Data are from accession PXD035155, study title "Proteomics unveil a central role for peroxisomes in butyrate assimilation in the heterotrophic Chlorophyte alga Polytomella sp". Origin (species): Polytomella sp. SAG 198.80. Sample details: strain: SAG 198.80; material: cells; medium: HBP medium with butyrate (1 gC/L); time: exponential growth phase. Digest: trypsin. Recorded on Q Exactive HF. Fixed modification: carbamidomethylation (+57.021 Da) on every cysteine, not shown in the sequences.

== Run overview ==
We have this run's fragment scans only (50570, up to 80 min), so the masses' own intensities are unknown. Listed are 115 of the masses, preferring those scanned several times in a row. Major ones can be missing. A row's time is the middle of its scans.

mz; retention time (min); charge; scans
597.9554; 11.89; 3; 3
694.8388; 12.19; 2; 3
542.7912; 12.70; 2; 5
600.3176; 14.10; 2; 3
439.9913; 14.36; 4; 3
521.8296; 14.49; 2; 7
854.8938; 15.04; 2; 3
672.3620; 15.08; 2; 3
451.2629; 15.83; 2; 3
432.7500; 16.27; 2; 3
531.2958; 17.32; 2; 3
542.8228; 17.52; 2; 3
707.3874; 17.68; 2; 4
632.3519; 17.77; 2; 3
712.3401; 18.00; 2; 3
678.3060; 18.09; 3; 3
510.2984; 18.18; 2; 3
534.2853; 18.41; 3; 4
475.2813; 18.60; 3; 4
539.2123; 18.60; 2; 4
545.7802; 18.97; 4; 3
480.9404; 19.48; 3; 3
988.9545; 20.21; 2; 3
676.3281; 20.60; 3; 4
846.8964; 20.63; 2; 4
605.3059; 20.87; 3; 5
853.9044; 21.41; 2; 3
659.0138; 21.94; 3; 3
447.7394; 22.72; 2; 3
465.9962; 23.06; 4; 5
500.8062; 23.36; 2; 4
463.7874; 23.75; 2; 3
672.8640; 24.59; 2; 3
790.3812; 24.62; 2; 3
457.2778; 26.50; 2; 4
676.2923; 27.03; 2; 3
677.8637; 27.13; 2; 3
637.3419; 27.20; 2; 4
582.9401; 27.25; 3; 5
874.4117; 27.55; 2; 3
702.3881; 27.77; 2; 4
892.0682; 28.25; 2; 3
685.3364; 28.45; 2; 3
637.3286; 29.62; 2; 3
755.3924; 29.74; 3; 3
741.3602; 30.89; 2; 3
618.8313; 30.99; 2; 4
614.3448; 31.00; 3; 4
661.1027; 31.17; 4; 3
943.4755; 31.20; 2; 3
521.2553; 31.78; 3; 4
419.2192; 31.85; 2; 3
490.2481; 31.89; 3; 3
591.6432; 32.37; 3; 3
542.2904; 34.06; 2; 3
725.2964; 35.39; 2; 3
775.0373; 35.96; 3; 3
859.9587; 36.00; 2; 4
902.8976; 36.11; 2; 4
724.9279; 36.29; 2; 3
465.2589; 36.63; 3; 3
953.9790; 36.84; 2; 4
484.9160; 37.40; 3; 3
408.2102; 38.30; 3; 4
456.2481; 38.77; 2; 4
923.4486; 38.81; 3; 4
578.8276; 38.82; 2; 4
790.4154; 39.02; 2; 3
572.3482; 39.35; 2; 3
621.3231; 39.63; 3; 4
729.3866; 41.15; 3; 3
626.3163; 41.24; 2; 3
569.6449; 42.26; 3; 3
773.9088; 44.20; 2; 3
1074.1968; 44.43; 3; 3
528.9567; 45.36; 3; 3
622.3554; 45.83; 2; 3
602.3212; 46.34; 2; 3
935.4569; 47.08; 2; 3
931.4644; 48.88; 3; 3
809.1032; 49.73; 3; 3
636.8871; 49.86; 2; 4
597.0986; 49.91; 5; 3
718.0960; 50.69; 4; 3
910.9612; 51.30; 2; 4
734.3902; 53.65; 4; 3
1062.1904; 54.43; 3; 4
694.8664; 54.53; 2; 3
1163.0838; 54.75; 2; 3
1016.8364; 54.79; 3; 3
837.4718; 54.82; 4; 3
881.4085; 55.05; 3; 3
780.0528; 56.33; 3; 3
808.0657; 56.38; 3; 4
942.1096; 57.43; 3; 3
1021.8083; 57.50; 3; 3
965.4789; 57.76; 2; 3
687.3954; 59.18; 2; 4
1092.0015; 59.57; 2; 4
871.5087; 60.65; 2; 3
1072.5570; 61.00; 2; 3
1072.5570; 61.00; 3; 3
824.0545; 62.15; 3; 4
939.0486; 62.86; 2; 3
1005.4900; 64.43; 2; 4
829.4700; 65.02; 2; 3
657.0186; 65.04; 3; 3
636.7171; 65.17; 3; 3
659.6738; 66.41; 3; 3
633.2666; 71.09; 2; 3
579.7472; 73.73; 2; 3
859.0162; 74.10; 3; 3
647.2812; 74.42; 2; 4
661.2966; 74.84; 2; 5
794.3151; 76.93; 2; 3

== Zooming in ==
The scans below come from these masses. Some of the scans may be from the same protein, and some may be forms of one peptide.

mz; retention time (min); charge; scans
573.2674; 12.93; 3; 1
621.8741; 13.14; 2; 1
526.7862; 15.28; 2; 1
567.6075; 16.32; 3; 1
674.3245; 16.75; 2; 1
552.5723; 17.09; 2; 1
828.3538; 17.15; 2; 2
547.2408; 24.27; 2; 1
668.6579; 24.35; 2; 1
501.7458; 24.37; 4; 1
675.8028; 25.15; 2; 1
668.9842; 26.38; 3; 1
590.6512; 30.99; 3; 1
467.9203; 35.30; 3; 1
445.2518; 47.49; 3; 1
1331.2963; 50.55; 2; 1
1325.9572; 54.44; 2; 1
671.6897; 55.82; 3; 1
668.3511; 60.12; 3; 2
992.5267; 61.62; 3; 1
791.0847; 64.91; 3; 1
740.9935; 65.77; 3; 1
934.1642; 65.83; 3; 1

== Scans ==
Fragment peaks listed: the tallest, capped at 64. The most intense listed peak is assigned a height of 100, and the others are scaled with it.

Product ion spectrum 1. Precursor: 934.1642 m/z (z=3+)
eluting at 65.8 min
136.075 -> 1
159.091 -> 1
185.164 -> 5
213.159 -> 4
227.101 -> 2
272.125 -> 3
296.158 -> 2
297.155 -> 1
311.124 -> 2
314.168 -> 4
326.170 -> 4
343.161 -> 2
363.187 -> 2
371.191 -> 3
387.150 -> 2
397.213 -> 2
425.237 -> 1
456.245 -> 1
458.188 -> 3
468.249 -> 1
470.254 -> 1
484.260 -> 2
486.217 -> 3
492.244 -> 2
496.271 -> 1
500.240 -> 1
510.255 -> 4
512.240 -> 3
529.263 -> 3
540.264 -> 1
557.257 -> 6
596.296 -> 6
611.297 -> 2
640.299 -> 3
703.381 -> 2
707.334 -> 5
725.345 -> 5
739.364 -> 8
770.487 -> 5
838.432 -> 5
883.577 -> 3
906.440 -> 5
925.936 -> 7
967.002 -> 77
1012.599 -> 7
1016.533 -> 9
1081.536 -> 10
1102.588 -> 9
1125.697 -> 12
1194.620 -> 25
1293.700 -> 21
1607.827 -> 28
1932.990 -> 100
ID: IVADGVDVVPEVWQVLDKIQSFSEK
How sure: confident, 99%
Close rivals: none found
Protein: Glucose-6-phosphate isomerase (PPAR00522_LOCUS15569, A0A7S0V6I9, Polytomella parva)
Peak identities: 159.091 is Imm-W | 185.164 is a2 | 213.159 is b2 | 227.101 is int PE | 272.125 is int DGV | 314.168 is int VDV | 326.170 is int VPE | 343.161 is int VADG | 363.187 is y3 | 371.191 is int GVDV | 387.150 is int DGVD | 425.237 is int VVPE | 456.245 is b5 | 492.244 is y4-H2O | 510.255 is y4 | 707.334 is y6-H2O | 725.345 is y6 | 838.432 is y7 | 967.002 is y16²⁺ | 1016.533 is y17²⁺ | 1081.536 is y9 | 1102.588 is b20²⁺ | 1194.620 is y10 | 1293.700 is y11 | 1607.827 is y13 | 1932.990 is y16

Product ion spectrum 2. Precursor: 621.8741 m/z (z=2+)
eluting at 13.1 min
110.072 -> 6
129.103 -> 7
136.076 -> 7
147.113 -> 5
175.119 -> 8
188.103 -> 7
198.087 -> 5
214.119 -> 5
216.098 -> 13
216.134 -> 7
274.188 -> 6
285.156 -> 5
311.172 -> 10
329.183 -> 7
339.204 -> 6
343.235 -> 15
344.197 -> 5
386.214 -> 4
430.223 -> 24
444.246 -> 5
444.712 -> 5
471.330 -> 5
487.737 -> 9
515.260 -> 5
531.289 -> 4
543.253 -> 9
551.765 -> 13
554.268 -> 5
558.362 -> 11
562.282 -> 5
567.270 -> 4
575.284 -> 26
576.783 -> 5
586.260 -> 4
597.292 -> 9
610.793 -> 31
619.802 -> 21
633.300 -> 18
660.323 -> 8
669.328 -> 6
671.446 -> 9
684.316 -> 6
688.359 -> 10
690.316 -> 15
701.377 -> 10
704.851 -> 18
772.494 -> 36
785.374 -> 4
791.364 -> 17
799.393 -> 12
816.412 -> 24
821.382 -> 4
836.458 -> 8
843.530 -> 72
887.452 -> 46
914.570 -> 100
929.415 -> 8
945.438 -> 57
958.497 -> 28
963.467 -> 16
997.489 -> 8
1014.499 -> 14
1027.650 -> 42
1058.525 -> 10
ID: VTQAATISKPVK
How sure: leaning, 70%
Close rivals: VTAQATISKPVK [doubtful, 5%]
These differ by one swap of neighbours.
Peak identities (top candidate): 129.103 is y1-H2O | 147.113 is y1 | 311.172 is b3-H2O | 329.183 is b3 | 343.235 is y3 | 471.330 is y4 | 558.362 is y5 | 671.446 is y6 | 772.494 is y7 | 843.530 is y8 | 914.570 is y9

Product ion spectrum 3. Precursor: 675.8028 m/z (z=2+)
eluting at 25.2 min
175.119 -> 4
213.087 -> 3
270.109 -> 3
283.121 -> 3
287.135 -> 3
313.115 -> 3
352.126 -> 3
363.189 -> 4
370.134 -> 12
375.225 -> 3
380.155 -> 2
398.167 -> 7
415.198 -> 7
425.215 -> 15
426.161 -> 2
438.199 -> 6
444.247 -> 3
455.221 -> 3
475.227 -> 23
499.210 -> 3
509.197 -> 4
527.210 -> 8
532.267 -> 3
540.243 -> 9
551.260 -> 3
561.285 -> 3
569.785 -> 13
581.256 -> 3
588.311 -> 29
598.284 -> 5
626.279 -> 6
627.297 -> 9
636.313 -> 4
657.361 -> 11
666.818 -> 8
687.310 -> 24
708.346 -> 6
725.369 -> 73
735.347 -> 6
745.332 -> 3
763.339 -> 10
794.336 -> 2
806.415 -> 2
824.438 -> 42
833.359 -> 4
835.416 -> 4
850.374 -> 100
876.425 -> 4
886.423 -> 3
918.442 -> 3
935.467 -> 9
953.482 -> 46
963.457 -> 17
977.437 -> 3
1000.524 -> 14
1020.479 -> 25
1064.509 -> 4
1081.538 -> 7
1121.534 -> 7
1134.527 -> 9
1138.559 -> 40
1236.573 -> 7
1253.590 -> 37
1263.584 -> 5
ID: ESNGIYFDYSR
How sure: confident, 99%
Close rivals: none found
Protein: Glucose-6-phosphate isomerase (PPAR00522_LOCUS15569, A0A7S0V6I9, Polytomella parva)
Peak identities: 175.119 is y1 | 313.115 is b3-H2O | 370.134 is b4-H2O | 425.215 is y3 | 540.243 is y4 | 687.310 is y5 | 794.336 is b7-NH3 | 850.374 is y6 | 963.457 is y7 | 1020.479 is y8 | 1134.527 is y9

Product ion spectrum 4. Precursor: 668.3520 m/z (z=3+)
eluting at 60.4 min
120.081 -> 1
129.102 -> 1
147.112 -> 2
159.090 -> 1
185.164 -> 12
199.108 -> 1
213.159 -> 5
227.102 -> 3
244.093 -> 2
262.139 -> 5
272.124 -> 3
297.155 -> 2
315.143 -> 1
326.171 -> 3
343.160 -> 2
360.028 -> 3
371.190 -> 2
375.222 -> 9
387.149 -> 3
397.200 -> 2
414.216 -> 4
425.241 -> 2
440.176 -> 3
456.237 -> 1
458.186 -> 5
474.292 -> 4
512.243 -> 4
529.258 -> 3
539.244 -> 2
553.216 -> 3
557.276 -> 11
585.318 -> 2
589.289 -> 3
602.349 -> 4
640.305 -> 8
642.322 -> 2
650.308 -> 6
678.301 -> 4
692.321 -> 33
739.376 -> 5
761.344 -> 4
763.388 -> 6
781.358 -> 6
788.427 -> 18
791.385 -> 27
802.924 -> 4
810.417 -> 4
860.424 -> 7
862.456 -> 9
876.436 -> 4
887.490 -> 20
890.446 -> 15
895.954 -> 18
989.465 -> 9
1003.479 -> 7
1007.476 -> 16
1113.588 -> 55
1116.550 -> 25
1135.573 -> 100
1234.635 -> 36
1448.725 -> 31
ID: IVADGVDVVPEVWQVLDK, carrying a sodium ion in place of a proton (+21.982 Da) at an undetermined site
How sure: fairly confident, 90%
Close rivals: none found
Protein: Glucose-6-phosphate isomerase (PPAR00522_LOCUS15569, A0A7S0V6I9, Polytomella parva)
Peak identities: 129.102 is y1-H2O | 147.112 is y1 | 159.090 is Imm-W | 185.164 is a2 | 199.108 is int PE-CO | 213.159 is b2 | 227.102 is int PE | 244.093 is int ADG | 262.139 is y2 | 272.124 is int DGV | 315.143 is int WQ | 326.171 is int VPE | 343.160 is int VADG | 375.222 is y3 | 425.241 is int VVPE | 456.237 is b5 | 474.292 is y4 | 585.318 is y5-NH3 | 602.349 is y5 | 640.305 is int PEVWQ | 692.321 is b7 | 739.376 is int PEVWQV | 763.388 is a8 | 788.427 is y6 | 791.385 is b8 | 802.924 is y14²⁺ | 860.424 is y15²⁺ | 862.456 is a9 | 887.490 is y7 | 890.446 is b9 | 895.954 is y16²⁺ | 1113.588 is y9 | 1116.550 is b11 | 1448.725 is y12

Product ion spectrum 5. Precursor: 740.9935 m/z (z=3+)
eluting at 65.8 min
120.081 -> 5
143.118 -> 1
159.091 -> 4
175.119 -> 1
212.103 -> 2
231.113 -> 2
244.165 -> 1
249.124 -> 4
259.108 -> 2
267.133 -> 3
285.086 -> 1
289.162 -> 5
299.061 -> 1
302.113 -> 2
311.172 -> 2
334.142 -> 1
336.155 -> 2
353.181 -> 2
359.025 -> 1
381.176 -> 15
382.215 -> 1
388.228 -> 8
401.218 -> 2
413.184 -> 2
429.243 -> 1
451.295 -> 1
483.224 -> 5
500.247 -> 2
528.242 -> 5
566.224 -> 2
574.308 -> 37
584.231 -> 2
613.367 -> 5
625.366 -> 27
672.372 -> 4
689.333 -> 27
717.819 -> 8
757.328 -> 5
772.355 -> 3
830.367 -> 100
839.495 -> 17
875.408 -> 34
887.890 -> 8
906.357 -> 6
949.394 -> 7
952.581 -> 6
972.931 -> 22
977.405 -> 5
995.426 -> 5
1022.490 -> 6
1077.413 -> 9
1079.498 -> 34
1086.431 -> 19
ID: EFGIDPENAFGFWDWVGGR with a sodium ion in place of a proton (+21.982 Da) (unlocalised)
How sure: fairly confident, 90%
Close rivals: none found
Protein: Glucose-6-phosphate isomerase (PPAR00522_LOCUS15569, A0A7S0V6I9, Polytomella parva)
Peak identities: 120.081 is Imm-F | 159.091 is Imm-W | 175.119 is y1 | 249.124 is a2 | 259.108 is b2-H2O | 289.162 is y3 | 302.113 is int WD | 334.142 is b3 | 388.228 is y4 | 566.224 is b5-H2O | 574.308 is y5 | 584.231 is b5 | 689.333 is y6 | 875.408 is y7 | 887.890 is y15²⁺ | 906.357 is b8-H2O | 972.931 is y17²⁺ | 977.405 is b9-H2O | 995.426 is b9 | 1022.490 is y8 | 1079.498 is y9

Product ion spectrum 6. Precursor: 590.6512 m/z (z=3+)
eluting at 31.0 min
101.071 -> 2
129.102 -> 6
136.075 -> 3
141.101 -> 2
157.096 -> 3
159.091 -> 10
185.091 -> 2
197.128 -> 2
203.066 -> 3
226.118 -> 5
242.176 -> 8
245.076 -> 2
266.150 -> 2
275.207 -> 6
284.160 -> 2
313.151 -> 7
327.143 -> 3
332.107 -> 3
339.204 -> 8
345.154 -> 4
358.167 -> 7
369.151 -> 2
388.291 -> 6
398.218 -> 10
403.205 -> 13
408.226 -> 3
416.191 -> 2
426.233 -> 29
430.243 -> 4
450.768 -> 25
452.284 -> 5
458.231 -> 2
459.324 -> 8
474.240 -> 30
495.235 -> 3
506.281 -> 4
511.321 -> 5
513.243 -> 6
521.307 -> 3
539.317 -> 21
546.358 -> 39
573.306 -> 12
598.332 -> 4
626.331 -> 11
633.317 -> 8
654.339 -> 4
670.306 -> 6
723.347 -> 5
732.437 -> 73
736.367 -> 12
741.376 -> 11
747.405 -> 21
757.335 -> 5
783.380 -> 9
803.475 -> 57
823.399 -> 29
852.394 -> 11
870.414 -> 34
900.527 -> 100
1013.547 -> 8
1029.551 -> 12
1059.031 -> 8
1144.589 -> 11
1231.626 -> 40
ID: SPQLISDEPAWSALKK
How sure: confident, 99%
Close rivals: none found
Protein: Glucose-6-phosphate isomerase (PPAR00522_LOCUS15569, A0A7S0V6I9, Polytomella parva)
Peak identities: 101.071 is Imm-Q | 129.102 is y1-H2O | 157.096 is a2 | 159.091 is Imm-W | 185.091 is b2 | 203.066 is int SD | 226.118 is int PQ | 245.076 is int DE | 275.207 is y2 | 313.151 is b3 | 327.143 is int AWS-H2O | 332.107 is int SDE | 339.204 is int PQL | 345.154 is int AWS | 388.291 is y3 | 408.226 is b4-H2O | 416.191 is int AWSA | 426.233 is b4 | 450.768 is y8²⁺ | 452.284 is int PQLI | 459.324 is y4 | 506.281 is y9-H2O²⁺ | 511.321 is a5 | 513.243 is int PAWSA | 521.307 is b5-H2O | 539.317 is b5 | 546.358 is y5 | 626.331 is int PAWSAL | 654.339 is int PQLISD | 732.437 is y6 | 741.376 is b7 | 803.475 is y7 | 870.414 is b8 | 900.527 is y8 | 1144.589 is y10 | 1231.626 is y11

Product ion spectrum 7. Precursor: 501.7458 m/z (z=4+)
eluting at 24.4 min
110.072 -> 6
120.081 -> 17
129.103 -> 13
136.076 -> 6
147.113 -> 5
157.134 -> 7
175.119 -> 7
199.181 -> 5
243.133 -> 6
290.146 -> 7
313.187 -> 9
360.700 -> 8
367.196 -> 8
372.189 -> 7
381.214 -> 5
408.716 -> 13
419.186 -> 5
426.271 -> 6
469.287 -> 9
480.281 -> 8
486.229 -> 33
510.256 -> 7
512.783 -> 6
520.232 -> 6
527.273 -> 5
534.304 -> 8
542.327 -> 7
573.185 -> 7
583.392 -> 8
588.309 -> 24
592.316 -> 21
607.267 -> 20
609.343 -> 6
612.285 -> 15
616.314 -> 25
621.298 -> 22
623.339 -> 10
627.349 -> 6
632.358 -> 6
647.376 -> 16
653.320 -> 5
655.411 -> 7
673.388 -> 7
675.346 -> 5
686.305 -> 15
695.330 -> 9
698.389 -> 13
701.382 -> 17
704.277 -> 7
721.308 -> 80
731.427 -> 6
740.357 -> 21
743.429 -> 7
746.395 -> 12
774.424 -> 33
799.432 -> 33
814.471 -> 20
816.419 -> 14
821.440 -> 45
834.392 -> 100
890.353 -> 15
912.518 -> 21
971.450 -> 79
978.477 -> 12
ID: GKIDAMFNGVHINSTEDR
How sure: confident, 98%
Close rivals: none found
Protein: Glucose-6-phosphate isomerase (PPAR00522_LOCUS15569, A0A7S0V6I9, Polytomella parva)
Peak identities: 110.072 is Imm-H | 120.081 is Imm-F | 175.119 is y1 | 290.146 is y2 | 419.186 is y3 | 486.229 is y8²⁺ | 520.232 is y4 | 607.267 is y5 | 612.285 is y11-H2O²⁺ | 616.314 is b6 | 621.298 is y11²⁺ | 686.305 is y12-NH3²⁺ | 704.277 is y6-NH3 | 721.308 is y6 | 834.392 is y7 | 971.450 is y8

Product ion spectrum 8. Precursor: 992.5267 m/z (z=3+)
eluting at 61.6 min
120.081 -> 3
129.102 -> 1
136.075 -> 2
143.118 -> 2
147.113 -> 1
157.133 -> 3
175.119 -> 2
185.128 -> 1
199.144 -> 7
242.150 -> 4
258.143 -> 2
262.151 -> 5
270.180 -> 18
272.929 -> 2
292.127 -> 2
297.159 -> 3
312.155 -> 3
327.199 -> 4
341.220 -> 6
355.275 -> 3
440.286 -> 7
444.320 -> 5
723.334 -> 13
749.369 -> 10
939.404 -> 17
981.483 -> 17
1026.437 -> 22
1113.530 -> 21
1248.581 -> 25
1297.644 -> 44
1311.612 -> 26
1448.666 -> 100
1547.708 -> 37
ID: VVAIGIGGSFLGPLFVHTALSTDSSCIEK
How sure: fairly confident, 90%
Close rivals: none found
Protein: Glucose-6-phosphate isomerase (PPAR00522_LOCUS15569, A0A7S0V6I9, Polytomella parva)
Peak identities: 120.081 is Imm-F | 129.102 is y1-H2O | 147.113 is y1 | 157.133 is int AI-CO | 185.128 is int AI | 199.144 is b2 | 242.150 is int AIG | 258.143 is y2-H2O | 270.180 is b3 | 292.127 is int GSF | 341.220 is int VAIG | 440.286 is b5 | 723.334 is y6 | 939.404 is y8 | 981.483 is y18²⁺ | 1026.437 is y9 | 1311.612 is y12 | 1448.666 is y13

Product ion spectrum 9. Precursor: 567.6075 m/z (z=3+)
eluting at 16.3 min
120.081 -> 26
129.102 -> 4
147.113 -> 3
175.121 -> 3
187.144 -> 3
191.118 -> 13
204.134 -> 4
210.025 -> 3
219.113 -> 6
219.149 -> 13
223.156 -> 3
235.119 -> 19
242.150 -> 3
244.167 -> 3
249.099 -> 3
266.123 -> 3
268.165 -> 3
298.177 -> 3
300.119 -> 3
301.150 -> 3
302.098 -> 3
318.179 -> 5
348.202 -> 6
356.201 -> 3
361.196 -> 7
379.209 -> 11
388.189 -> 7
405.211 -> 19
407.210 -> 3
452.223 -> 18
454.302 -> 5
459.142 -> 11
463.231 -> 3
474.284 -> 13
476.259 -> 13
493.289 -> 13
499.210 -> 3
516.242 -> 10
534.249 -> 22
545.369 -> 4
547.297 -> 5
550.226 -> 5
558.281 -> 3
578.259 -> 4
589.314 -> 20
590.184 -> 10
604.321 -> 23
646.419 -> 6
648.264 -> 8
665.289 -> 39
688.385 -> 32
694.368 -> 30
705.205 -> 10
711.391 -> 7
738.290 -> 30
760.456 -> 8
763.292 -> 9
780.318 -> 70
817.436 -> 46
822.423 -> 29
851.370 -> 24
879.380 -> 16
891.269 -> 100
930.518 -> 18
ID: FAPHIQQVDMESNGK
How sure: confident, 99%
Close rivals: none found
Protein: Glucose-6-phosphate isomerase (PPAR00522_LOCUS15569, A0A7S0V6I9, Polytomella parva)
Peak identities: 120.081 is Imm-F | 129.102 is y1-H2O | 147.113 is y1 | 191.118 is a2 | 204.134 is y2 | 219.113 is b2 | 301.150 is y3-NH3 | 318.179 is y3 | 348.202 is int PHI | 379.209 is int HIQ | 388.189 is y4-NH3 | 405.211 is y4 | 476.259 is int PHIQ | 516.242 is y5-H2O | 534.249 is y5 | 604.321 is int PHIQQ | 648.264 is y6-NH3 | 665.289 is y6 | 694.368 is b6 | 763.292 is y7-NH3 | 780.318 is y7 | 822.423 is b7 | 879.380 is y8

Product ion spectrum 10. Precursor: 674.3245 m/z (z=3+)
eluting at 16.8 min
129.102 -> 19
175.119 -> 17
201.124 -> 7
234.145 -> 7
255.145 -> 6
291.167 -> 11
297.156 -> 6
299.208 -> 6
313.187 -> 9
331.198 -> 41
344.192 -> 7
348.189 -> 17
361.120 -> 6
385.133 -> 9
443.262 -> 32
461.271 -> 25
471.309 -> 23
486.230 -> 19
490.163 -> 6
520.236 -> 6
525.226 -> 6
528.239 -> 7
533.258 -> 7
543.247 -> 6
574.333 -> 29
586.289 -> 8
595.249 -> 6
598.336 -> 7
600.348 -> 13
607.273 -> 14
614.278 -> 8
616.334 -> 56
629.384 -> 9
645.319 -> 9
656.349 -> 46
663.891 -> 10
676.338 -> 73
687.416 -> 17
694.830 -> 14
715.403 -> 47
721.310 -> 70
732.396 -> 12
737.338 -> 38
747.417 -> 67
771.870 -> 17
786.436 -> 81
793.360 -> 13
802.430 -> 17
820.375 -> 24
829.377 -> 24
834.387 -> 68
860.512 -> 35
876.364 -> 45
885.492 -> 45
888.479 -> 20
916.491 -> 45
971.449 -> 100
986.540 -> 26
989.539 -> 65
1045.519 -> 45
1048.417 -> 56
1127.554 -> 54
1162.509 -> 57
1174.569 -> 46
ID: GKIDAM(+15.99)FNGVHINSTEDR picked at isotope +1
How sure: confident, 98%
Close rivals: none found
Protein: Glucose-6-phosphate isomerase (PPAR00522_LOCUS15569, A0A7S0V6I9, Polytomella parva)
Peak identities: 175.119 is y1 | 299.208 is b3 | 486.230 is y8²⁺ | 520.236 is y4 | 607.273 is y5 | 694.830 is y12²⁺ | 721.310 is y6 | 834.387 is y7 | 971.449 is y8 | 1127.554 is y10

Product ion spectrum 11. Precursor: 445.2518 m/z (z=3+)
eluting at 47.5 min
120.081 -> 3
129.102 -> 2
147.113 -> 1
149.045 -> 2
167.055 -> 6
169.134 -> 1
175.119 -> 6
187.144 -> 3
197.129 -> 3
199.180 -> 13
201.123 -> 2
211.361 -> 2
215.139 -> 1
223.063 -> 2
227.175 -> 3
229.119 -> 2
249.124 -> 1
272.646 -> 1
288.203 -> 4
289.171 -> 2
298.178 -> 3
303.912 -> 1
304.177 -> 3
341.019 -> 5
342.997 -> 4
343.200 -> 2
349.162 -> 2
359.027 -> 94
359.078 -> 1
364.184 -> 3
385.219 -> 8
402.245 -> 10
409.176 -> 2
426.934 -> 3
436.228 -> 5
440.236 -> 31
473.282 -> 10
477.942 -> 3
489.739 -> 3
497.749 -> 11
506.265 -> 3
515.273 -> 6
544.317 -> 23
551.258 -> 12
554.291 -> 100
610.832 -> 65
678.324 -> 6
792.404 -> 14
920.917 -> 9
ID: LLLDLAEAANLR and a sodium ion in place of a proton (+21.982 Da), position not fixed by the fragments
How sure: fairly confident, 90%
Close rivals: none found
Protein: Glucose-6-phosphate isomerase (PPAR00522_LOCUS15569, A0A7S0V6I9, Polytomella parva)
Peak identities: 175.119 is y1 | 199.180 is a2 | 201.123 is int LD-CO | 227.175 is b2 | 229.119 is int LD | 288.203 is y2 | 385.219 is y3-NH3 | 402.245 is y3 | 440.236 is y8²⁺ | 473.282 is y4 | 497.749 is y9²⁺ | 544.317 is y5 | 554.291 is y10²⁺ | 610.832 is y11²⁺

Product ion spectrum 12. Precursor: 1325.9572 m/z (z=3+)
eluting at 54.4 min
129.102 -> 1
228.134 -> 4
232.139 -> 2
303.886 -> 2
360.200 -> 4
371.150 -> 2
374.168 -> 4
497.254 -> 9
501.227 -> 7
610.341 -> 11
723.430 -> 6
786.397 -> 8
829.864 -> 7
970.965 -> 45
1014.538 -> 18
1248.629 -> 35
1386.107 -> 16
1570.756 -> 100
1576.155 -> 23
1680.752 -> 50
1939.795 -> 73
ID: GVAIDGTPLPFEAGEMDFGEPGTN(+0.98)GQHSFYQLIHQGR picked at isotope +2
How sure: fairly confident, 85%
Close rivals: none found
Protein: Glucose-6-phosphate isomerase (PPAR00522_LOCUS15569, A0A7S0V6I9, Polytomella parva)
Peak identities: 129.102 is a2 | 228.134 is b3 | 232.139 is y2 | 360.200 is y3 | 374.168 is int PFE | 497.254 is y4 | 610.341 is y5 | 723.430 is y6 | 970.965 is y17²⁺ | 1014.538 is y8 | 1248.629 is y10 | 1570.756 is y13 | 1680.752 is y30²⁺

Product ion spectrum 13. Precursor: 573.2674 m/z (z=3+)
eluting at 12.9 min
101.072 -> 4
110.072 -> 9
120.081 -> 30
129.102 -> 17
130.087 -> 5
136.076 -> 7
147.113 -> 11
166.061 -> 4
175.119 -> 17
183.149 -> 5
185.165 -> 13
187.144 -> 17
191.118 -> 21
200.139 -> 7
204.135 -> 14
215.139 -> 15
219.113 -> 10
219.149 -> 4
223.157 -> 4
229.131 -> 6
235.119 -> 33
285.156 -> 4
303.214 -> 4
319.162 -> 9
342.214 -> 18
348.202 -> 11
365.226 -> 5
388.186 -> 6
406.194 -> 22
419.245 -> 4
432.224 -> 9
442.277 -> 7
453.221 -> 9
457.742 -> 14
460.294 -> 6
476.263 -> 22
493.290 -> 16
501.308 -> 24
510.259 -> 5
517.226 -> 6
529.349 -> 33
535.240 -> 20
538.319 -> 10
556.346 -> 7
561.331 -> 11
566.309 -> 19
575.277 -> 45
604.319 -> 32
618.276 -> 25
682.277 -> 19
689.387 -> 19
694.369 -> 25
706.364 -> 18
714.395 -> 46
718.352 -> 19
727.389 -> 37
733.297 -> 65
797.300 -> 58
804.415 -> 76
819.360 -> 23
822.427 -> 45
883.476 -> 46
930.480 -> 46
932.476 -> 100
Against scan 9, this peptide measures about 16.98 Da heavier. Shared peaks include scan 9's b2, b6, b7, y1 and y2. Moved by the same mass: that scan's y6 to 682.277, y7 to 797.300.
ID: FAPHIQQVDM(+15.99)ESN(+0.98)GK
How sure: confident, 99%
Close rivals: none found
Protein: Glucose-6-phosphate isomerase (PPAR00522_LOCUS15569, A0A7S0V6I9, Polytomella parva)
Peak identities: 101.072 is Imm-Q | 110.072 is Imm-H | 120.081 is Imm-F | 129.102 is y1-H2O | 130.087 is y1-NH3 | 147.113 is y1 | 191.118 is a2 | 204.135 is y2 | 219.113 is b2 | 319.162 is y3 | 348.202 is int PHI | 388.186 is y4-H2O | 406.194 is y4 | 453.221 is b4 | 476.263 is int PHIQ | 517.226 is y5-H2O | 535.240 is y5 | 538.319 is a5 | 566.309 is b5 | 604.319 is int PHIQQ | 618.276 is y6-CH4SO | 682.277 is y6 | 694.369 is b6 | 733.297 is y7-CH4SO | 797.300 is y7 | 804.415 is b7-H2O | 822.427 is b7

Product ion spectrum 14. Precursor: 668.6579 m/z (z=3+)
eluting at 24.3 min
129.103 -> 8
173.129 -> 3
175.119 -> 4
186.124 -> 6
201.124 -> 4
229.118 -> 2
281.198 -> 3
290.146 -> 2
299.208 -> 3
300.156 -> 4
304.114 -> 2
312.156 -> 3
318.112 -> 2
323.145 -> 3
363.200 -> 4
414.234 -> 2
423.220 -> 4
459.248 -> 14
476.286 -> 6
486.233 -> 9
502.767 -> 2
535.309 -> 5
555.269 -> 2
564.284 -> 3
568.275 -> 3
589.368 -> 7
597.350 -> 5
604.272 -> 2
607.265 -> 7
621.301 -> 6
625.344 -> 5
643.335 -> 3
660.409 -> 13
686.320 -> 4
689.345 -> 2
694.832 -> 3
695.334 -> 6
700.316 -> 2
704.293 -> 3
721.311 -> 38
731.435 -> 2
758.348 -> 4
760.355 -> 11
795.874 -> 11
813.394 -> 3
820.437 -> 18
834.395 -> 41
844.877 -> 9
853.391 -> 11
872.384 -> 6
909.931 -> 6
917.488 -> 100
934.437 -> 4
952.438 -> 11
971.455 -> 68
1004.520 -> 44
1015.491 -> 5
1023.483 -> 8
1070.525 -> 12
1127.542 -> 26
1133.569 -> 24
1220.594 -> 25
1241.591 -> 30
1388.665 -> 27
Same neutral mass as scan 7, at another charge and at about the same time. Recurring here: scan 7's y1, y2, y5, y6, y7, y8, y8²⁺ and y11²⁺.
ID: GKIDAMFNGVHINSTEDR
How sure: confident, 99%
Close rivals: none found
Protein: Glucose-6-phosphate isomerase (PPAR00522_LOCUS15569, A0A7S0V6I9, Polytomella parva)
Peak identities: 175.119 is y1 | 186.124 is b2 | 229.118 is int ID | 281.198 is b3-H2O | 290.146 is y2 | 299.208 is b3 | 300.156 is int IDA | 318.112 is int DAM | 414.234 is b4 | 486.233 is y8²⁺ | 555.269 is y10-H2O²⁺ | 564.284 is y10²⁺ | 607.265 is y5 | 621.301 is y11²⁺ | 686.320 is y12-NH3²⁺ | 694.832 is y12²⁺ | 704.293 is y6-NH3 | 721.311 is y6 | 760.355 is y13²⁺ | 795.874 is y14²⁺ | 834.395 is y7 | 844.877 is y15-NH3²⁺ | 853.391 is y15²⁺ | 909.931 is y16²⁺ | 934.437 is b9 | 971.455 is y8 | 1015.491 is b10-H2O | 1070.525 is y9 | 1127.542 is y10 | 1241.591 is y11 | 1388.665 is y12
Probable co-eluting peptide: LSESPCALITSR (2+), giving 201.124 is b2 | 363.200 is y3 | 476.286 is y4 | 589.368 is y5 | 660.409 is y6 | 820.437 is y7 | 917.488 is y8 | 1004.520 is y9 | 1133.569 is y10 | 1220.594 is y11

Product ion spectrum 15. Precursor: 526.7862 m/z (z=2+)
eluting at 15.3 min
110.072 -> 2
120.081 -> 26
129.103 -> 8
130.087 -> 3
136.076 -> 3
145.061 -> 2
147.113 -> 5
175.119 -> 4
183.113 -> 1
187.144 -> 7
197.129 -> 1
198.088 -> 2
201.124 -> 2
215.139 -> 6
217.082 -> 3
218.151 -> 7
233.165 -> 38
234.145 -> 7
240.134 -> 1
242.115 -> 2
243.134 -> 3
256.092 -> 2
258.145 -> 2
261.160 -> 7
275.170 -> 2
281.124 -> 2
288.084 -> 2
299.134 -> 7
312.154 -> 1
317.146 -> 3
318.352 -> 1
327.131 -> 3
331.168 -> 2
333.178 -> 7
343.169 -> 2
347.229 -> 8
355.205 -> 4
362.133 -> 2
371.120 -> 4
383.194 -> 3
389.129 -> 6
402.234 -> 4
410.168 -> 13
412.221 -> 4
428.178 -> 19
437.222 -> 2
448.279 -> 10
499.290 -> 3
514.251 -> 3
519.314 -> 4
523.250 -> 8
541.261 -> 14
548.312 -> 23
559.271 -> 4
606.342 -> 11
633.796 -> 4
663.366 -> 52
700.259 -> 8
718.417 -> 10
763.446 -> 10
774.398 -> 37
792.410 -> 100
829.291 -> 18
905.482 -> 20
ID: FLEGSATISK
How sure: confident, 99%
Close rivals: none found
Protein: Glucose-6-phosphate isomerase (PPAR00522_LOCUS15569, A0A7S0V6I9, Polytomella parva)
Peak identities: 120.081 is Imm-F | 129.103 is y1-H2O | 130.087 is y1-NH3 | 145.061 is int GS | 147.113 is y1 | 183.113 is int IS-H2O | 187.144 is int TI-CO | 197.129 is int TI-H2O | 201.124 is int IS | 215.139 is int TI | 233.165 is a2 | 234.145 is y2 | 243.134 is int LE | 261.160 is b2 | 317.146 is int GSAT | 347.229 is y3 | 448.279 is y4 | 519.314 is y5 | 606.342 is y6 | 663.366 is y7 | 774.398 is y8-H2O | 792.410 is y8

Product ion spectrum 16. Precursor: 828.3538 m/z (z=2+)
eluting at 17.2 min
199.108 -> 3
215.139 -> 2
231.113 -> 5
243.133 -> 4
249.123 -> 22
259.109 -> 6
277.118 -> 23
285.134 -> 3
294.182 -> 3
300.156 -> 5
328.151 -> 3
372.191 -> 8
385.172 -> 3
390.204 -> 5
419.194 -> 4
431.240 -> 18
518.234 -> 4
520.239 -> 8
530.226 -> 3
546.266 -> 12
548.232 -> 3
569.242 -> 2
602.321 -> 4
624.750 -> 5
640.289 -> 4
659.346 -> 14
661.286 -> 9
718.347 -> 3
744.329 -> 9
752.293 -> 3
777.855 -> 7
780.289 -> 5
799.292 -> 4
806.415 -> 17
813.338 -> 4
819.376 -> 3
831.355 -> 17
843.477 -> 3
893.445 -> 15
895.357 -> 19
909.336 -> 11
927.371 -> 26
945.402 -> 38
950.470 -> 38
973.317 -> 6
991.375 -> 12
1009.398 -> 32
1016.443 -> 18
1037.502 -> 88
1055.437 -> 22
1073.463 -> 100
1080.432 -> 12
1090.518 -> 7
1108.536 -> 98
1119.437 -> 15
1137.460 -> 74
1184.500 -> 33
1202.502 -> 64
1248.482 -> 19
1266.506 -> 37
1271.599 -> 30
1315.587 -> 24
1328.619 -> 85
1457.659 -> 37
ID: EFLEGANSM(+15.99)DDHFK
How sure: confident, 99%
Close rivals: none found
Protein: Glucose-6-phosphate isomerase (PPAR00522_LOCUS15569, A0A7S0V6I9, Polytomella parva)
Peak identities: 249.123 is a2 | 259.109 is b2-H2O | 277.118 is b2 | 294.182 is y2 | 300.156 is int LEG | 372.191 is b3-H2O | 390.204 is b3 | 431.240 is y3 | 546.266 is y4 | 569.242 is y10²⁺ | 624.750 is y11-H2O²⁺ | 661.286 is y5 | 744.329 is b7-NH3 | 831.355 is b8-NH3 | 895.357 is y7 | 945.402 is y8-CH4SO | 991.375 is y8-H2O | 1009.398 is y8 | 1016.443 is y9-CH4SO | 1073.463 is y10-CH4SO | 1080.432 is y9 | 1119.437 is y10-H2O | 1137.460 is y10 | 1202.502 is y11-CH4SO | 1248.482 is y11-H2O | 1266.506 is y11 | 1315.587 is y12-CH4SO

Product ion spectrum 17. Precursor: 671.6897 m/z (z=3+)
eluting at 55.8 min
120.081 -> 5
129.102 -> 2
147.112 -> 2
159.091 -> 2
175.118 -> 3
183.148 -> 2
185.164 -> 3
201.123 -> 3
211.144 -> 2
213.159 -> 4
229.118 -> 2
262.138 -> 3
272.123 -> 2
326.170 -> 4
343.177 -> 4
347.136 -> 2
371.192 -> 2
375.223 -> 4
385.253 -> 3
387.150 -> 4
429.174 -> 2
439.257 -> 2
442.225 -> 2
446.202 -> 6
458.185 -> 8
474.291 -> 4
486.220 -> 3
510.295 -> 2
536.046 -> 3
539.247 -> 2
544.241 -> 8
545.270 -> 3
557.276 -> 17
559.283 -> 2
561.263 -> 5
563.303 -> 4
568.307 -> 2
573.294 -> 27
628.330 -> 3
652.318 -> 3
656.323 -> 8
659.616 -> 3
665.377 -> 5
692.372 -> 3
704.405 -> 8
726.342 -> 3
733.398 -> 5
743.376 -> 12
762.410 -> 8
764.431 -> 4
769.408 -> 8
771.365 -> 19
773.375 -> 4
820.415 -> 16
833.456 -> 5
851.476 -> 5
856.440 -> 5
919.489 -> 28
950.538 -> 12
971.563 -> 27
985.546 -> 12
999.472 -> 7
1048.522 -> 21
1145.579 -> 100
Compared with scan 4, this peptide measures about 10.01 Da heavier. Recurring here: scan 4's b2, y1, y2, y3 and y4.
ID: IVADGVDVVPEVW(+31.99)QVLDK
How sure: fairly confident, 90%
Close rivals: none found
Protein: Glucose-6-phosphate isomerase (PPAR00522_LOCUS15569, A0A7S0V6I9, Polytomella parva)
Peak identities: 129.102 is y1-H2O | 147.112 is y1 | 159.091 is Imm-W | 185.164 is a2 | 201.123 is int EV-CO | 213.159 is b2 | 229.118 is int EV | 262.138 is y2 | 272.123 is int DGV | 326.170 is int VPE | 347.136 is int W(+31.99)Q | 371.192 is int GVDV | 375.223 is y3 | 387.150 is int DGVD | 446.202 is int VW(+31.99)Q | 474.291 is y4 | 544.241 is int PEVW(+31.99) | 545.270 is int VW(+31.99)QV | 559.283 is int W(+31.99)QVL | 573.294 is y9²⁺ | 769.408 is b8 | 771.365 is int PEVW(+31.99)QV | 820.415 is y6 | 919.489 is y7 | 1048.522 is y8 | 1145.579 is y9

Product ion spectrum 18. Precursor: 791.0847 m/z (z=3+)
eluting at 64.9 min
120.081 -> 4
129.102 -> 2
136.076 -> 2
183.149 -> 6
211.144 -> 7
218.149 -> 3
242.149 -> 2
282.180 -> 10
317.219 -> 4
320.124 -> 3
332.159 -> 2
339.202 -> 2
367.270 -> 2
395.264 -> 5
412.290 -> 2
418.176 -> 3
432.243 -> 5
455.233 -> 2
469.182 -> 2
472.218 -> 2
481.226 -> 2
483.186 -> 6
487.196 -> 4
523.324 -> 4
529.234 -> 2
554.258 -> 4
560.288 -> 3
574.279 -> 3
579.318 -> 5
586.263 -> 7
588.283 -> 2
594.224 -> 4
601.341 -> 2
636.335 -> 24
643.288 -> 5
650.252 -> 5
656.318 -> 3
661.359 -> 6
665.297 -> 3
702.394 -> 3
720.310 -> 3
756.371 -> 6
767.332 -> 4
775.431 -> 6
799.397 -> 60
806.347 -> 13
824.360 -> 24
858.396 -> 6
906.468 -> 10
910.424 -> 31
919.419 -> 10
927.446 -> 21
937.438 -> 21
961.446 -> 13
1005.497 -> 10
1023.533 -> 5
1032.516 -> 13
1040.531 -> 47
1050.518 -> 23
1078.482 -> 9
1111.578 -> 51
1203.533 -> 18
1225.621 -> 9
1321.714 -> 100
ID: YSVCSAVGILPLALQYGFDVAK
How sure: confident, 99%
Close rivals: none found
Protein: Glucose-6-phosphate isomerase (PPAR00522_LOCUS15569, A0A7S0V6I9, Polytomella parva)
Peak identities: 120.081 is Imm-F | 129.102 is y1-H2O | 136.076 is Imm-Y | 183.149 is int LP-CO | 211.144 is int LP | 218.149 is y2 | 242.149 is int LQ | 282.180 is int PLA | 317.219 is y3 | 320.124 is int GFD | 332.159 is b3-H2O | 395.264 is int LPLA | 418.176 is int VCSA | 432.243 is y4 | 455.233 is y8-H2O²⁺ | 483.186 is int YGFD | 523.324 is int PLALQ | 579.318 is y5 | 636.335 is y6 | 650.252 is b6-H2O | 661.359 is y12²⁺ | 767.332 is b7 | 799.397 is y7 | 806.347 is b8-H2O | 824.360 is b8 | 910.424 is y8-NH3 | 919.419 is b9-H2O | 927.446 is y8 | 937.438 is b9 | 1032.516 is b10-H2O | 1040.531 is y9 | 1050.518 is b10 | 1111.578 is y10 | 1321.714 is y12

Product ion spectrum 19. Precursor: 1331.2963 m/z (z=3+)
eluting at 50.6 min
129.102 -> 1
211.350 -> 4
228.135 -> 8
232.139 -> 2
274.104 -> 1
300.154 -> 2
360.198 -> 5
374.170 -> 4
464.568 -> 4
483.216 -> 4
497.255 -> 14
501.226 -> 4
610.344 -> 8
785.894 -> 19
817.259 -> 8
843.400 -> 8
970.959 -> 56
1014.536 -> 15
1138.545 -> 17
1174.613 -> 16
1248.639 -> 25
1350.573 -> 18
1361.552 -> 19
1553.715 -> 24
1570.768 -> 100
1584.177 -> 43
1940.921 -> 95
ID: GVAIDGTPLPFEAGEM(+15.99)DFGEPGTN(+0.98)GQHSFYQLIHQGR picked at isotope +2
How sure: fairly confident, 90%
Close rivals: none found
Protein: Glucose-6-phosphate isomerase (PPAR00522_LOCUS15569, A0A7S0V6I9, Polytomella parva)
Peak identities: 129.102 is a2 | 228.135 is b3 | 232.139 is y2 | 274.104 is int DGT | 300.154 is int AID | 360.198 is y3 | 374.170 is int PFE | 497.255 is y4 | 610.344 is y5 | 785.894 is y13²⁺ | 843.400 is y14²⁺ | 970.959 is y17²⁺ | 1014.536 is y8 | 1248.639 is y10 | 1570.768 is y13 | 1940.921 is y17

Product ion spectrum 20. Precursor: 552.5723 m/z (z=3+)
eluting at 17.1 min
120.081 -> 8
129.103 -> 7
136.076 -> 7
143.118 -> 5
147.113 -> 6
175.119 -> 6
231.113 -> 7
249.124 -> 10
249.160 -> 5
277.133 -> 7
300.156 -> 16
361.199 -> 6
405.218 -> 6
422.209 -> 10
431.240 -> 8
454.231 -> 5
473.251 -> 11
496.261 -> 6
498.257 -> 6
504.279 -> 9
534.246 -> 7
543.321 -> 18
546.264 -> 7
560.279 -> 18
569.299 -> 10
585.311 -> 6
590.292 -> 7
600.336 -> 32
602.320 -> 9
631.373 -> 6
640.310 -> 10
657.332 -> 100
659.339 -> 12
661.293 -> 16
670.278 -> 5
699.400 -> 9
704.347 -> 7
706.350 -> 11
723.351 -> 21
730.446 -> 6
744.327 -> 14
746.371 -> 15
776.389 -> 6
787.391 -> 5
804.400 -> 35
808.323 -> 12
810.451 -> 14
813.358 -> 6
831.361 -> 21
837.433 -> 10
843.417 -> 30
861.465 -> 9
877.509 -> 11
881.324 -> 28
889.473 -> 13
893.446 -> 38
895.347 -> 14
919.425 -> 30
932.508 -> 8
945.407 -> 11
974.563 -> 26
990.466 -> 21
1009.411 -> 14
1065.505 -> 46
The same neutral mass as scan 16, in a different charge state and at about the same time. Shared peaks include that scan's y3, y4, y5, y7 and y8.
ID: EFLEGANSM(+15.99)DDHFK
How sure: fairly confident, 90%
Close rivals: none found
Protein: Glucose-6-phosphate isomerase (PPAR00522_LOCUS15569, A0A7S0V6I9, Polytomella parva)
Peak identities: 120.081 is Imm-F | 129.103 is y1-H2O | 147.113 is y1 | 249.124 is a2 | 431.240 is y3 | 546.264 is y4 | 661.293 is y5 | 744.327 is b7-NH3 | 808.323 is y6 | 831.361 is b8-NH3 | 895.347 is y7 | 945.407 is y8-CH4SO | 1009.411 is y8
Probable co-eluting peptide: KPFVAIVGGSK (2+), giving 631.373 is y7 | 730.446 is y8 | 877.509 is y9 | 974.563 is y10

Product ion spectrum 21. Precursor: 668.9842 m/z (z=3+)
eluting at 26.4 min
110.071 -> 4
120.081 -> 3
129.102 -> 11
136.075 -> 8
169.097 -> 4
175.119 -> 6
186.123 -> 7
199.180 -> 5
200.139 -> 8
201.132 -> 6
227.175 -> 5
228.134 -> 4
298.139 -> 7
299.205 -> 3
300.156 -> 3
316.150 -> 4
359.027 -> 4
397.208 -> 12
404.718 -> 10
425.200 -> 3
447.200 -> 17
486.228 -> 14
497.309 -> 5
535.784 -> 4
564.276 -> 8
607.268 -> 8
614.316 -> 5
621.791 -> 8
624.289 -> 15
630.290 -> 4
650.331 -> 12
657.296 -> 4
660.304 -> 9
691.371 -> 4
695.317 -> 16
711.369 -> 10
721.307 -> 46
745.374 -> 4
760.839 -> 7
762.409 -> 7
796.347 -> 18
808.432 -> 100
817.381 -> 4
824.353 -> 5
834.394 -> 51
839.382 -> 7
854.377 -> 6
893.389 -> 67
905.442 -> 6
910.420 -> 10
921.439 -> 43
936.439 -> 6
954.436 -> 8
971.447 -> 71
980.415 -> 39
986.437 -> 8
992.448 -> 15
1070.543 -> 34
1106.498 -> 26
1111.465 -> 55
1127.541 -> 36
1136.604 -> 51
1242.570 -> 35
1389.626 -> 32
Compared with scan 7, the neutral mass is about 0.98 Da heavier. Shared peaks include scan 7's y1, y5, y6, y7, y8 and y8²⁺. Moved by the same mass, divided by the ion's charge: scan 7's y11²⁺ to 621.791.
ID: GKIDAMFN(+0.98)GVHINSTEDR
How sure: confident, 99%
Close rivals: none found
Protein: Glucose-6-phosphate isomerase (PPAR00522_LOCUS15569, A0A7S0V6I9, Polytomella parva)
Peak identities: 110.071 is Imm-H | 120.081 is Imm-F | 169.097 is b2-NH3 | 175.119 is y1 | 186.123 is b2 | 200.139 is int IN-CO | 228.134 is int IN | 299.205 is b3 | 300.156 is int IDA | 397.208 is b4-NH3 | 486.228 is y8²⁺ | 564.276 is y10²⁺ | 607.268 is y5 | 621.791 is y11²⁺ | 695.317 is y12²⁺ | 721.307 is y6 | 745.374 is b7-H2O | 760.839 is y13²⁺ | 796.347 is y14²⁺ | 817.381 is y7-NH3 | 834.394 is y7 | 910.420 is y16²⁺ | 954.436 is y8-NH3 | 971.447 is y8 | 1127.541 is y10 | 1242.570 is y11 | 1389.626 is y12

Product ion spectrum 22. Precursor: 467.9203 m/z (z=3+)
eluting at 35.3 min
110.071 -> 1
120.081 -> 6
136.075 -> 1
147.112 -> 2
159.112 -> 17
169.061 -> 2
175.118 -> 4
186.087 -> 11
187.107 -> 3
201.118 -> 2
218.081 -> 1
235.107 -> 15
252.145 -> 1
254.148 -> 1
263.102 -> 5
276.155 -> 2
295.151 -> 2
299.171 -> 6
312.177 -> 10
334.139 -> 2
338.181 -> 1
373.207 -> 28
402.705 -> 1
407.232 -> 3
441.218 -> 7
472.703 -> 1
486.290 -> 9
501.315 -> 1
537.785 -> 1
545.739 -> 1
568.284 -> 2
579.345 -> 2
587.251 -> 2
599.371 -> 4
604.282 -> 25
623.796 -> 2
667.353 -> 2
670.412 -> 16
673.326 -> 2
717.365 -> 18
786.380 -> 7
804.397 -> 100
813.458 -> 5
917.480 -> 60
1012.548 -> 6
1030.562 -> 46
ID: SVGQLLSLYEHR
How sure: confident, 99%
Close rivals: none found
Protein: Glucose-6-phosphate isomerase (PPAR00522_LOCUS15569, A0A7S0V6I9, Polytomella parva)
Peak identities: 110.071 is Imm-H | 136.075 is Imm-Y | 159.112 is a2 | 175.118 is y1 | 186.087 is int GQ | 187.107 is b2 | 295.151 is y2-NH3 | 299.171 is int GQL | 312.177 is y2 | 402.705 is y6²⁺ | 441.218 is y3 | 587.251 is y4-NH3 | 604.282 is y4 | 717.365 is y5 | 786.380 is y6-H2O | 804.397 is y6 | 917.480 is y7 | 1012.548 is y8-H2O | 1030.562 is y8

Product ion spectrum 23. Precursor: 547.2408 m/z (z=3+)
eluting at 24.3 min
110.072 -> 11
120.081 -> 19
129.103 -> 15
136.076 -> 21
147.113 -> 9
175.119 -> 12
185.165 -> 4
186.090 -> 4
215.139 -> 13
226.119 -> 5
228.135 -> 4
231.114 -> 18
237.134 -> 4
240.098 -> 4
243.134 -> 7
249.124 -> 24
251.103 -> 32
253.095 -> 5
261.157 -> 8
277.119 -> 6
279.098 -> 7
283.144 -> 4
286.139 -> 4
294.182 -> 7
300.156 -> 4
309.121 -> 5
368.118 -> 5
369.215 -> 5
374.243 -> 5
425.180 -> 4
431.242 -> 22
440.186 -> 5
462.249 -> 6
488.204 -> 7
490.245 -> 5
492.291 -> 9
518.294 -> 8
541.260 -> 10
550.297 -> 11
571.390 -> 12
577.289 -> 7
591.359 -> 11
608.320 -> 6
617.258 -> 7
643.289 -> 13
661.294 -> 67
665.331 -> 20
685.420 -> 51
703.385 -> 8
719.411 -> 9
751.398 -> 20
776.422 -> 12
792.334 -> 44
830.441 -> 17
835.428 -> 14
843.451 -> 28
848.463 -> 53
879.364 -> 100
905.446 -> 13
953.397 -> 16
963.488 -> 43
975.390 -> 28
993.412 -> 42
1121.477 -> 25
Against scan 16, the neutral mass is about 15.99 Da lighter. Shared peaks include scan 16's b2, y2, y3 and y5. Shifted by that mass: that scan's y7 to 879.364, y8 to 993.412, y10 to 1121.477.
ID: EFLEGANSMDDHFK
How sure: confident, 99%
Close rivals: none found
Protein: Glucose-6-phosphate isomerase (PPAR00522_LOCUS15569, A0A7S0V6I9, Polytomella parva)
Peak identities: 110.072 is Imm-H | 120.081 is Imm-F | 129.103 is y1-H2O | 147.113 is y1 | 215.139 is int LE-CO | 243.134 is int LE | 249.124 is a2 | 253.095 is int DH | 277.119 is b2 | 294.182 is y2 | 300.156 is int LEG | 368.118 is int DDH | 431.242 is y3 | 440.186 is y7²⁺ | 488.204 is y8-H2O²⁺ | 643.289 is y5-H2O | 661.294 is y5 | 792.334 is y6 | 879.364 is y7 | 975.390 is y8-H2O | 993.412 is y8 | 1121.477 is y10

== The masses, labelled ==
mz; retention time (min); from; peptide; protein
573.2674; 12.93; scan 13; FAPHIQQVDM(+15.99)ESN(+0.98)GK; Glucose-6-phosphate isomerase (A0A7S0V6I9)
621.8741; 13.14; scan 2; VTQAATISKPVK (uncertain); -
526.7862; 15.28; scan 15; FLEGSATISK; Glucose-6-phosphate isomerase (A0A7S0V6I9)
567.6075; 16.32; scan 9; FAPHIQQVDMESNGK; Glucose-6-phosphate isomerase (A0A7S0V6I9)
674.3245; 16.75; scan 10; GKIDAM(+15.99)FNGVHINSTEDR picked at isotope +1; Glucose-6-phosphate isomerase (A0A7S0V6I9)
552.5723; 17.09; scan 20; EFLEGANSM(+15.99)DDHFK; Glucose-6-phosphate isomerase (A0A7S0V6I9)
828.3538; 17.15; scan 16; EFLEGANSM(+15.99)DDHFK; Glucose-6-phosphate isomerase (A0A7S0V6I9)
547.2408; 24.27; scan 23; EFLEGANSMDDHFK; Glucose-6-phosphate isomerase (A0A7S0V6I9)
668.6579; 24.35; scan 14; GKIDAMFNGVHINSTEDR; Glucose-6-phosphate isomerase (A0A7S0V6I9)
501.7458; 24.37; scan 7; GKIDAMFNGVHINSTEDR; Glucose-6-phosphate isomerase (A0A7S0V6I9)
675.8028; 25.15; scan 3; ESNGIYFDYSR; Glucose-6-phosphate isomerase (A0A7S0V6I9)
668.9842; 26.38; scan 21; GKIDAMFN(+0.98)GVHINSTEDR; Glucose-6-phosphate isomerase (A0A7S0V6I9)
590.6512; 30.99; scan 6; SPQLISDEPAWSALKK; Glucose-6-phosphate isomerase (A0A7S0V6I9)
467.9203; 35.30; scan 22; SVGQLLSLYEHR; Glucose-6-phosphate isomerase (A0A7S0V6I9)
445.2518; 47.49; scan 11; LLLDLAEAANLR and a sodium ion in place of a proton (+21.982 Da), position not fixed by the fragments; Glucose-6-phosphate isomerase (A0A7S0V6I9)
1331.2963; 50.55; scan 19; GVAIDGTPLPFEAGEM(+15.99)DFGEPGTN(+0.98)GQHSFYQLIHQGR picked at isotope +2; Glucose-6-phosphate isomerase (A0A7S0V6I9)
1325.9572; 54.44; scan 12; GVAIDGTPLPFEAGEMDFGEPGTN(+0.98)GQHSFYQLIHQGR picked at isotope +2; Glucose-6-phosphate isomerase (A0A7S0V6I9)
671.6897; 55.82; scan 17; IVADGVDVVPEVW(+31.99)QVLDK; Glucose-6-phosphate isomerase (A0A7S0V6I9)
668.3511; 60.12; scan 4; IVADGVDVVPEVWQVLDK plus a sodium ion in place of a proton (+21.982 Da), site not determined; Glucose-6-phosphate isomerase (A0A7S0V6I9)
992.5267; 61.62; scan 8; VVAIGIGGSFLGPLFVHTALSTDSSCIEK; Glucose-6-phosphate isomerase (A0A7S0V6I9)
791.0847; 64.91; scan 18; YSVCSAVGILPLALQYGFDVAK; Glucose-6-phosphate isomerase (A0A7S0V6I9)
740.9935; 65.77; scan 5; EFGIDPENAFGFWDWVGGR + a sodium ion in place of a proton (+21.982 Da) (site open); Glucose-6-phosphate isomerase (A0A7S0V6I9)
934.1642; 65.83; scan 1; IVADGVDVVPEVWQVLDKIQSFSEK; Glucose-6-phosphate isomerase (A0A7S0V6I9)

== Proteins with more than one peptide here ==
- Scans 1, 3, 4, 5, 6, 7, 8, 9, 10, 11, 12, 13, 14, 15, 16, 17, 18, 19, 20, 21, 22 and 23: 14 peptides of Glucose-6-phosphate isomerase (PPAR00522_LOCUS15569, A0A7S0V6I9, Polytomella parva). These scans cover residues 67-82, 108-118, 128-157, 172-196, 213-241, 320-374, 414-465, 547-558 and 618-627 of its 637 residues.